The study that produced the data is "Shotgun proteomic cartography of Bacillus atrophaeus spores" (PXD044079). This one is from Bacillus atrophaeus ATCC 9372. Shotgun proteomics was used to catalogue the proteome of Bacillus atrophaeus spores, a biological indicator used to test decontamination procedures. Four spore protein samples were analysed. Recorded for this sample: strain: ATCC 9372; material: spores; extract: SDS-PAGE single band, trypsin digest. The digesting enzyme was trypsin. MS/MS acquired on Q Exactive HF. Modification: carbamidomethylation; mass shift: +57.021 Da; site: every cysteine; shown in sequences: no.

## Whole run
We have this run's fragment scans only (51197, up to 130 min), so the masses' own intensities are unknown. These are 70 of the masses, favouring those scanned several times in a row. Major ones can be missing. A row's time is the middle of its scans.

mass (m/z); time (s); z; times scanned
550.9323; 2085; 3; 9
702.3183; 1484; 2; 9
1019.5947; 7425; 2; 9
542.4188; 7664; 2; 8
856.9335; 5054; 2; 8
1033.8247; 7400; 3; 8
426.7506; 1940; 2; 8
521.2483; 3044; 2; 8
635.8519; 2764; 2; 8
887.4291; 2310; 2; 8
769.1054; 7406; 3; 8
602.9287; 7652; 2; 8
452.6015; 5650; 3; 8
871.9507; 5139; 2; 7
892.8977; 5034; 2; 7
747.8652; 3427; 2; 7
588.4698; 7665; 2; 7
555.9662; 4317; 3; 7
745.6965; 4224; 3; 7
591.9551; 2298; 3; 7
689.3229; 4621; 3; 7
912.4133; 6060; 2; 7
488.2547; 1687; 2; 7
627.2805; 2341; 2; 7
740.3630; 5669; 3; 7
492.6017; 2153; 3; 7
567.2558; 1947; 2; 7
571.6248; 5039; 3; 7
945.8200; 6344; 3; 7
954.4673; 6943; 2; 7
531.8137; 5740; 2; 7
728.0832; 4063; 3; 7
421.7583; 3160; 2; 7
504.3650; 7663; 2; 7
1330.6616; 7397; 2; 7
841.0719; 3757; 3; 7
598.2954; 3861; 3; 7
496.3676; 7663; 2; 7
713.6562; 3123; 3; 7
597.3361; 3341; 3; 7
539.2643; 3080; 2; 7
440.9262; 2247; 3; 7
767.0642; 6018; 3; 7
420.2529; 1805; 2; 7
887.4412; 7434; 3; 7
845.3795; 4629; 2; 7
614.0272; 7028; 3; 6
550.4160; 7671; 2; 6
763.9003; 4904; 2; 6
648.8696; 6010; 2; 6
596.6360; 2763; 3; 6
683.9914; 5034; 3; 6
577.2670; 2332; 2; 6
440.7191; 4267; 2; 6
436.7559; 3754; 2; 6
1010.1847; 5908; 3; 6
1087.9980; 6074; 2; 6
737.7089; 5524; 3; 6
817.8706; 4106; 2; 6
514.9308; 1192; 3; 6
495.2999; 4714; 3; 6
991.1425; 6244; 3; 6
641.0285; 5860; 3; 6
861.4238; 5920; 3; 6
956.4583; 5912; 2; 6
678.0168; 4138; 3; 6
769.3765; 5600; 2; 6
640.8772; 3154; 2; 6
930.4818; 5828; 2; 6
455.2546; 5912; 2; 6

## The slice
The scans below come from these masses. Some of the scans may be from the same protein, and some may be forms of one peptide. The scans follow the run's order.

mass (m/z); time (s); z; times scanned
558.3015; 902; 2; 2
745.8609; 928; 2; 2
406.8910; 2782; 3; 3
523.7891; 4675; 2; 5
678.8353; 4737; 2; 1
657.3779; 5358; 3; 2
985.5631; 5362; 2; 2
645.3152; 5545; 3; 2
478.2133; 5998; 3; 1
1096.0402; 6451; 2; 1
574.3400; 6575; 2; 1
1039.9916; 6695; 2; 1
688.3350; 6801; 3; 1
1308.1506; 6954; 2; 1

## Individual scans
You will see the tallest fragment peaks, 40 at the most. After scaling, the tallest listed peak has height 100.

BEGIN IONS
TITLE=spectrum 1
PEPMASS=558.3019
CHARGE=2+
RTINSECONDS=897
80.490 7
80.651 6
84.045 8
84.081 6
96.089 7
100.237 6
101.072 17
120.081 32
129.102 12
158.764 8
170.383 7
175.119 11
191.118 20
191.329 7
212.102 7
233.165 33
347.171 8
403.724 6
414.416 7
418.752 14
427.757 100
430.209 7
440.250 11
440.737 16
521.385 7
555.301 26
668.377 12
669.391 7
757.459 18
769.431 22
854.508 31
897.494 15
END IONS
Explained peaks: 175.119: y1 +R, 555.301: y4 +HKD, 668.377: y5 +I, 769.431: y6 +T, 897.494: y7 +Q, 347.171: b3 +AFQ, 440.250: y7-H2O^2, 440.737: y7-NH3^2, 430.209: b4-H2O, 191.118: a2, 84.045: Q-NH3 immonium, 84.081: K-NH3 immonium, 101.072: Q immonium, 120.081: F immonium
ID: AFQTIHKDR
P(correct): 0.99
Protein: Probable cytosol aminopeptidase (pepA, A0ABN3ZFQ5)

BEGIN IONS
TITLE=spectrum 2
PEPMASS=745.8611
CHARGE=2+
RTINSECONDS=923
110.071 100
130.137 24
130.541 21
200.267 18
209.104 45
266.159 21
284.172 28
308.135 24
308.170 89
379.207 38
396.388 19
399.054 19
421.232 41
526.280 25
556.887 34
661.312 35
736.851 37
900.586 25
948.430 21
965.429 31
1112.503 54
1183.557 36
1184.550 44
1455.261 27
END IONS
Explained peaks: 284.172: y2 +HK, 421.232: y3 +H, 965.429: y8, 1112.503: y9 +F, 1183.557: y10 +A, 308.170: b3 +VAH, 379.207: b4 +A, 526.280: b5 +F, 266.159: y2-H2O, 948.430: y8-NH3, 736.851: p-H2O^2, 209.104: internal AH, 110.071: H immonium, 1184.550: y10 13C
ID: VAHAFEQATDHHK
P(correct): 0.90
Protein: Glutamyl-tRNA(Gln) amidotransferase subunit A (gatA, A0ABM5LTF3)

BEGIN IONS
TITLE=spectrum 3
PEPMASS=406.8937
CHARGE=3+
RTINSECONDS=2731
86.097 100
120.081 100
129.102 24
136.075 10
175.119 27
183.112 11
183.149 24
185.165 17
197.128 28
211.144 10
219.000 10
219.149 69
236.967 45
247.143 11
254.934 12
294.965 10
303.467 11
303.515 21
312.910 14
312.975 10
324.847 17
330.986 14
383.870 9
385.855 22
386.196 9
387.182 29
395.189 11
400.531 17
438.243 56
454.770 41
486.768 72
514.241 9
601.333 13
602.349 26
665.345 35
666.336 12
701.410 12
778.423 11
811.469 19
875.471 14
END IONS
Explained peaks: 175.119: y1 +R, 665.345: y6, 778.423: y7 +L, 875.471: y8 +P, 438.243: y8^2, 486.768: y9^2 +P, 324.847: y9^3, 247.143: b2 +VF, 454.770: y9-CH4SO^2, 219.149: a2, 183.149: internal PL-CO, 211.144: internal PL, 86.097: L/I immonium, 120.081: F immonium
ID: VFPPLASGM(ox)KR
P(correct): 0.99
Protein: Probable cytosol aminopeptidase (pepA, A0ABN3ZFQ5)

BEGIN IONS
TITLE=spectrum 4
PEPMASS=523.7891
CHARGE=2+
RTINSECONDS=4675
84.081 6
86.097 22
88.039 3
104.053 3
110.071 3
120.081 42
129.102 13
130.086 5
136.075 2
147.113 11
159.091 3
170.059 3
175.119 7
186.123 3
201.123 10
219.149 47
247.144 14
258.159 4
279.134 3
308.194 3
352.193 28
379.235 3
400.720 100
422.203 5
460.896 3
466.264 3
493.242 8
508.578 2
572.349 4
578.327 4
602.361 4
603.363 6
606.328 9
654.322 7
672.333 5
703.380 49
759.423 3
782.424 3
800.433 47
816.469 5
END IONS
Against scan 3, this peptide measures about 172.10 Da lighter. Shared peaks include that scan's b2. Moved by the same mass, divided by the ion's charge: scan 3's y6 to 493.242 (y5 here), y7 to 606.328 (y6 here), y8 to 703.380 (y7 here), y8^2 to 352.193 (y7^2 here), y9^2 to 400.720 (y8^2 here).
Explained peaks: 147.113: y1 +K, 422.203: y4 +SGM, 493.242: y5 +A, 606.328: y6 +L, 703.380: y7 +P, 352.193: y7^2, 800.433: y8 +P, 400.720: y8^2, 247.144: b2 +VF, 129.102: y1-H2O, 130.086: y1-NH3, 782.424: y8-H2O, 219.149: a2, 308.194: internal PPL, 379.235: internal PPLA, 466.264: internal PPLAS, 84.081: K-NH3 immonium, 86.097: L/I immonium, 104.053: M immonium, 120.081: F immonium
ID: VFPPLASGMK
P(correct): 0.99
Protein: Probable cytosol aminopeptidase (pepA, A0ABN3ZFQ5)

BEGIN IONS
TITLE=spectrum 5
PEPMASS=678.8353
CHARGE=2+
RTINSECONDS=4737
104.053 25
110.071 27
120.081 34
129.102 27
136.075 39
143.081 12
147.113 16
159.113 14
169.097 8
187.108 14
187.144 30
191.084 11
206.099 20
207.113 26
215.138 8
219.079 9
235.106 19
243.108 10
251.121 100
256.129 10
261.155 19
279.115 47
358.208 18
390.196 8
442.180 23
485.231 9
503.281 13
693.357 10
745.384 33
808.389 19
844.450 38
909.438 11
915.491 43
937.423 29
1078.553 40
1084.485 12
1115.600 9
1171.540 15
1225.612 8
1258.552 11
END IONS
Explained peaks: 147.113: y1 +K, 261.155: y2 +N, 390.196: y3 +E, 503.281: y4 +L, 745.384: y6 +NQ, 844.450: y7 +V, 915.491: y8 +A, 1078.553: y9 +Y, 1225.612: y10 +F, 279.115: b2 +MF, 442.180: b3 +Y, 129.102: y1-H2O, 251.121: a2, 207.113: internal YA-CO, 235.106: internal YA, 243.108: internal NQ, 485.231: internal NQLE, 104.053: M immonium, 120.081: F immonium, 136.075: Y immonium
ID: MFYAVNQLENK
P(correct): 0.99
Protein: Probable cytosol aminopeptidase (pepA, A0ABN3ZFQ5)

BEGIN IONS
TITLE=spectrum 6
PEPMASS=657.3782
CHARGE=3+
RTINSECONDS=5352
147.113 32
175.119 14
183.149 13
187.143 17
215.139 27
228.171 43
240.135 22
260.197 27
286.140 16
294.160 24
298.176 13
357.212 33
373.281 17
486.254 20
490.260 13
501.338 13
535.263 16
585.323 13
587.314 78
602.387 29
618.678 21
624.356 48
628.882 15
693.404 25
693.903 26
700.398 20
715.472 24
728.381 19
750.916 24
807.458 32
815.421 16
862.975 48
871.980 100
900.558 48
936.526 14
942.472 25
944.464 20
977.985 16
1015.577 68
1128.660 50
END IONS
Explained peaks: 147.113: y1 +K, 260.197: y2 +L, 373.281: y3 +L, 187.143: y3^2, 501.338: y4 +Q, 602.387: y5 +T, 715.472: y6 +L, 900.558: y8 +GQ, 1015.577: y9 +D, 1128.660: y10 +L, 628.882: y11^2 +K, 693.404: y12^2 +E, 750.916: y13^2 +D, 807.458: y14^2 +I, 871.980: y15^2 +E, 624.356: y16^3 +K, 228.171: b2 +VK, 357.212: b3 +E, 585.323: b5 +ID, 862.975: y15-H2O^2, 215.139: internal LT, 286.140: internal LDG, 486.254: internal KEID, 693.903: y12^2 13C
ID: VKEIDEKLDGQLTQLLK
P(correct): 0.99
Protein: Probable cytosol aminopeptidase (pepA, A0ABN3ZFQ5)

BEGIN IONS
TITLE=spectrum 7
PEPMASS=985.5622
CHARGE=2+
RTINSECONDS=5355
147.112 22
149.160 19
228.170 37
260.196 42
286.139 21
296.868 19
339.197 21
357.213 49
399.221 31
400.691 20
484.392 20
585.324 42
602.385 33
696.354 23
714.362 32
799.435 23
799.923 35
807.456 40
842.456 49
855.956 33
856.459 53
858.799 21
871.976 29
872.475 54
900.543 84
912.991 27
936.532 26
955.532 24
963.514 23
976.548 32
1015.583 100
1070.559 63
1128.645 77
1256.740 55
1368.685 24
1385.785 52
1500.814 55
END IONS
The same neutral mass as scan 6, in a different charge state and at about the same time. The peaks in common include scan 6's y1, y2, y5, y8, y9, y10, y14^2 and y15^2.
Explained peaks: 147.112: y1 +K, 260.196: y2 +L, 602.385: y5 +TQL, 900.543: y8 +GQL, 1015.583: y9 +D, 1128.645: y10 +L, 1256.740: y11 +K, 1385.785: y12 +E, 1500.814: y13 +D, 807.456: y14^2 +I, 871.976: y15^2 +E, 228.170: b2 +VK, 357.213: b3 +E, 585.324: b5 +ID, 714.362: b6 +E, 842.456: b7 +K, 955.532: b8 +L, 1070.559: b9 +D, 799.435: b14^2, 855.956: b15^2 +L, 339.197: b3-H2O, 696.354: b6-H2O, 976.548: p-H2O^2, 286.139: internal LDG, 856.459: b15^2 13C, 872.475: y15^2 13C
ID: VKEIDEKLDGQLTQLLK
P(correct): 0.99
Protein: Probable cytosol aminopeptidase (pepA, A0ABN3ZFQ5)

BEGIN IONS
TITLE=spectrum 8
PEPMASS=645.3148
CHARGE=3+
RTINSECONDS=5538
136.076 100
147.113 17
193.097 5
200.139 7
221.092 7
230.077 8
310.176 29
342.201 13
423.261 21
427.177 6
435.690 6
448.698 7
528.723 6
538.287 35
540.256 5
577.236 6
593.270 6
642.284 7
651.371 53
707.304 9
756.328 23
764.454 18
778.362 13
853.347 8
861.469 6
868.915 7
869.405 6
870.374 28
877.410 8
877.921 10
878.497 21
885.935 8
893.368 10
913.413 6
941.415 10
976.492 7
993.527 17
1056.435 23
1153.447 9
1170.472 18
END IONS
Explained peaks: 147.113: y1 +K, 310.176: y2 +Y, 423.261: y3 +L, 538.287: y4 +D, 651.371: y5 +L, 764.454: y6 +L, 878.497: y7 +N, 993.527: y8 +D, 885.935: y15^2, 221.092: b2 +YG, 540.256: b4 +YR, 756.328: b6 +TD, 870.374: b7 +N, 435.690: b7^2, 941.415: b8 +A, 1056.435: b9 +D, 528.723: b9^2, 1170.472: b10 +N, 642.284: b11^2 +L, 861.469: y7-NH3, 976.492: y8-NH3, 853.347: b7-NH3, 427.177: b7-NH3^2, 1153.447: b10-NH3, 577.236: b10-NH3^2, 193.097: a2, 913.413: a8, 230.077: internal DN, 342.201: internal LLD, 136.076: Y immonium
ID: YGYRTDNADNLLDLYK
P(correct): 0.99
Protein: Glutamyl-tRNA(Gln) amidotransferase subunit A (gatA, A0ABM5LTF3)

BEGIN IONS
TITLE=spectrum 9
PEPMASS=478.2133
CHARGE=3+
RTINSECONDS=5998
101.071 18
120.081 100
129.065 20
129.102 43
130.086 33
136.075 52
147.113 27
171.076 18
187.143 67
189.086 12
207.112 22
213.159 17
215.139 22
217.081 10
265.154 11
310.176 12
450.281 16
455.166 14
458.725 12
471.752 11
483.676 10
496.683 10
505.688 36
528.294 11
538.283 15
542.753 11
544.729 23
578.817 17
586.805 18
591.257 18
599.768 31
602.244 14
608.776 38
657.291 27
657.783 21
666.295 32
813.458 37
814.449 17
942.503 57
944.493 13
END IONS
Explained peaks: 147.113: y1 +K, 310.176: y2 +Y, 538.283: y4 +DL, 608.776: y10^2, 666.295: y11^2 +D, 217.081: b2 +TD, 129.102: y1-H2O, 130.086: y1-NH3, 542.753: y9-H2O^2, 599.768: y10-H2O^2, 657.291: y11-H2O^2, 657.783: y11-NH3^2, 189.086: a2, 136.075: Y immonium
ID: TDNADNLLDLYK with a calcium ion in place of two protons (+37.947 Da) (unlocalised)
P(correct): 0.40
Alternative assignments: other 0.60
Protein: Glutamyl-tRNA(Gln) amidotransferase subunit A (gatA, A0ABM5LTF3), if the peptide is right

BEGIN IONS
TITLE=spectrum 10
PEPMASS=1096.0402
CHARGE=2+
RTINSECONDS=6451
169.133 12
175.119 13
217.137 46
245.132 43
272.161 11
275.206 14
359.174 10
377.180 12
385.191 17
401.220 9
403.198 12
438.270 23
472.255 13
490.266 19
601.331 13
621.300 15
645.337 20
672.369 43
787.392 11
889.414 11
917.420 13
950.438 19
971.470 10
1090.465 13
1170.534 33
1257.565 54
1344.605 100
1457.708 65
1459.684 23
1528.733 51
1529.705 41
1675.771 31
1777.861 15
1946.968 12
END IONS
Explained peaks: 275.206: y2 +KK, 438.270: y3 +Y, 601.331: y4 +Y, 672.369: y5 +A, 787.392: y6 +D, 1170.534: y9 +GYY, 1257.565: y10 +S, 1344.605: y11 +S, 1457.708: y12 +L, 1528.733: y13 +A, 1675.771: y14 +F, 1946.968: y17 +LGT, 245.132: b2 +IM, 645.337: b6-H2O, 217.137: a2, 272.161: internal LGT, 377.180: internal GTFA, 403.198: internal MLGT
ID: IMLGTFALSSGYYDAYYKK
P(correct): 0.99
Protein: Glutamyl-tRNA(Gln) amidotransferase subunit A (gatA, A0ABM5LTF3)

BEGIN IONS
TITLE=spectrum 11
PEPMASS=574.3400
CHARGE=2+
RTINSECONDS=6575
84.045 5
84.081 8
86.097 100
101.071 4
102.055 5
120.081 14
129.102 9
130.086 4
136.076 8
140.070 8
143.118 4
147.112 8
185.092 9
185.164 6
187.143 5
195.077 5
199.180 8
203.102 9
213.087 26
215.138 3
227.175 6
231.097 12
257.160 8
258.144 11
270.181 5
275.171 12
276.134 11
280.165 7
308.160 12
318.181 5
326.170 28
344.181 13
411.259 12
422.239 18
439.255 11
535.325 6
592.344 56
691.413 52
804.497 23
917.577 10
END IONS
Explained peaks: 147.112: y1 +K, 275.171: y2 +Q, 422.239: y3 +F, 535.325: y4 +L, 592.344: y5 +G, 691.413: y6 +V, 804.497: y7 +L, 917.577: y8 +L, 231.097: b2 +ET, 344.181: b3 +L, 129.102: y1-H2O, 130.086: y1-NH3, 257.160: y2-H2O, 258.144: y2-NH3, 213.087: b2-H2O, 326.170: b3-H2O, 439.255: b4-H2O, 102.055: a1, 203.102: a2, 187.143: internal TL-CO, 199.180: internal LL-CO, 215.138: internal TL, 227.175: internal LL, 270.181: internal LVG, 276.134: internal FQ, 318.181: internal GLF, 84.045: E-H2O immonium, 84.081: K-NH3 immonium, 86.097: L/I immonium, 101.071: Q immonium, 120.081: F immonium
ID: ETLLVGLFQK
P(correct): 0.99
Protein: Probable cytosol aminopeptidase (pepA, A0ABN3ZFQ5)

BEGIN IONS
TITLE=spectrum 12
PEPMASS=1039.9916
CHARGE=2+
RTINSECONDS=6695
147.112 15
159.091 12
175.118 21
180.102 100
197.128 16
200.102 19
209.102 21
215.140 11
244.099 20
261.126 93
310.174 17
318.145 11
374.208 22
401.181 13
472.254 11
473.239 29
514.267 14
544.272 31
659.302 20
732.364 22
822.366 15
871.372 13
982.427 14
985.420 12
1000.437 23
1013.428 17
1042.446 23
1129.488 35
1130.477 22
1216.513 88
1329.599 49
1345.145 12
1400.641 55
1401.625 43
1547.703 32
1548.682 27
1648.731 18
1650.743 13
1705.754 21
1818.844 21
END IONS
Explained peaks: 147.112: y1 +K, 310.174: y2 +Y, 473.239: y3 +Y, 544.272: y4 +A, 659.302: y5 +D, 822.366: y6 +Y, 985.420: y7 +Y, 1042.446: y8 +G, 1129.488: y9 +S, 1216.513: y10 +S, 1329.599: y11 +L, 1400.641: y12 +A, 1547.703: y13 +F, 1648.731: y14 +T, 1705.754: y15 +G, 1818.844: y16 +L, 261.126: b2 +IM(ox), 374.208: b3 +L, 197.128: b2-CH4SO, 514.267: b5-H2O, 732.364: b7-H2O, 318.145: internal M(ox)LG
ID: IM(ox)LGTFALSSGYYDAYYK
P(correct): 0.99
Protein: Glutamyl-tRNA(Gln) amidotransferase subunit A (gatA, A0ABM5LTF3)

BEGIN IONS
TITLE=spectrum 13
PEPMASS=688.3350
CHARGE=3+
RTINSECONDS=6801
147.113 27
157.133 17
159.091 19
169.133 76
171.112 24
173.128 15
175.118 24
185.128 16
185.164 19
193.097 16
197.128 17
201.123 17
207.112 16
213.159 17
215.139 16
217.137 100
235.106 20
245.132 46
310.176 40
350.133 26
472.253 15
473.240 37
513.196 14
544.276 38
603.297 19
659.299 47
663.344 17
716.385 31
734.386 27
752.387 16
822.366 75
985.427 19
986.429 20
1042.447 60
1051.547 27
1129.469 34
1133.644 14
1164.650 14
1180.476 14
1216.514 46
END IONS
Against scan 12, the neutral mass is about 15.99 Da lighter. The peaks in common include that scan's y2, y3, y4, y5, y6, y7, y8 and y10.
Explained peaks: 147.113: y1 +K, 310.176: y2 +Y, 473.240: y3 +Y, 544.276: y4 +A, 659.299: y5 +D, 822.366: y6 +Y, 985.427: y7 +Y, 1042.447: y8 +G, 1216.514: y10 +SS, 245.132: b2 +IM, 734.386: b7, 716.385: b7-H2O, 217.137: a2, 157.133: internal AL-CO, 171.112: internal LG, 173.128: internal LS-CO, 185.128: internal AL, 201.123: internal LS, 207.112: internal AY-CO, 235.106: internal AY, 350.133: internal YDA, 513.196: internal YYDA, 986.429: y7 13C
ID: IMLGTFALSSGYYDAYYK
P(correct): 0.99
Protein: Glutamyl-tRNA(Gln) amidotransferase subunit A (gatA, A0ABM5LTF3)

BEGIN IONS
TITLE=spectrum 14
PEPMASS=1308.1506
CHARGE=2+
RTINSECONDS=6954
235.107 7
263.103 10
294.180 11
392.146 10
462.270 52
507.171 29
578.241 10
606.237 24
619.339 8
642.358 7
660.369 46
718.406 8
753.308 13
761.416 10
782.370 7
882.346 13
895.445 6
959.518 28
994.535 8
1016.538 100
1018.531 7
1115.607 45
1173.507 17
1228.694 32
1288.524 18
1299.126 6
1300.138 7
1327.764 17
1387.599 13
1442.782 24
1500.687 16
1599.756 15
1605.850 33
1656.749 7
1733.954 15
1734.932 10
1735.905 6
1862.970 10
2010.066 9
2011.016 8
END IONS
Explained peaks: 294.180: y2 +FK, 462.270: y4 +PA, 660.369: y6 +PT, 761.416: y7 +T, 959.518: y9 +PT, 1016.538: y10 +G, 1115.607: y11 +V, 1228.694: y12 +I, 1327.764: y13 +V, 1442.782: y14 +D, 1605.850: y15 +Y, 1733.954: y16 +K, 1862.970: y17 +E, 2010.066: y18 +F, 263.103: b2 +DF, 392.146: b3 +E, 507.171: b4 +D, 606.237: b5 +V, 753.308: b6 +F, 882.346: b7 +E, 1173.507: b9 +KY, 1288.524: b10 +D, 1387.599: b11 +V, 1500.687: b12 +I, 1599.756: b13 +V, 642.358: y6-H2O, 235.107: a2, 578.241: a5, 1299.126: p-H2O^2
ID: DFEDVFEKYDVIVGPTTPTPAFK
P(correct): 0.99
Protein: Glutamyl-tRNA(Gln) amidotransferase subunit A (gatA, A0ABM5LTF3)

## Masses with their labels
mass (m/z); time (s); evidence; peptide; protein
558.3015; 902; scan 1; AFQTIHKDR; pepA
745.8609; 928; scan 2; VAHAFEQATDHHK; gatA
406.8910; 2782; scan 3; VFPPLASGM(ox)KR; pepA
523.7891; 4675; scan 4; VFPPLASGMK; pepA
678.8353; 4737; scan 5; MFYAVNQLENK; pepA
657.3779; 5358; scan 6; VKEIDEKLDGQLTQLLK; pepA
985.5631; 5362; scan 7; VKEIDEKLDGQLTQLLK; pepA
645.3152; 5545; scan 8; YGYRTDNADNLLDLYK; gatA
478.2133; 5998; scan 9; TDNADNLLDLYK and a calcium ion in place of two protons (+37.947 Da), position not fixed by the fragments (only a guess); gatA, if the peptide is right
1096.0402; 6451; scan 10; IMLGTFALSSGYYDAYYKK; gatA
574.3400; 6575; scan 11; ETLLVGLFQK; pepA
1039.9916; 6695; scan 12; IM(ox)LGTFALSSGYYDAYYK; gatA
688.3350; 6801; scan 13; IMLGTFALSSGYYDAYYK; gatA
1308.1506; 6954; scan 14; DFEDVFEKYDVIVGPTTPTPAFK; gatA

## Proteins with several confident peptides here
- Scans 1, 3, 4, 5, 6, 7 and 11: 6 peptides of Probable cytosol aminopeptidase (pepA, A0ABN3ZFQ5). These scans cover residues 1-21, 28-44, 58-68 and 92-100 of its 499 residues.
- Scans 2, 8, 10, 12, 13 and 14: 5 peptides of Glutamyl-tRNA(Gln) amidotransferase subunit A (gatA, A0ABM5LTF3). These scans cover residues 329-344, 359-377, 388-410 and 468-480 of its 485 residues. Scan 9 may belong here too.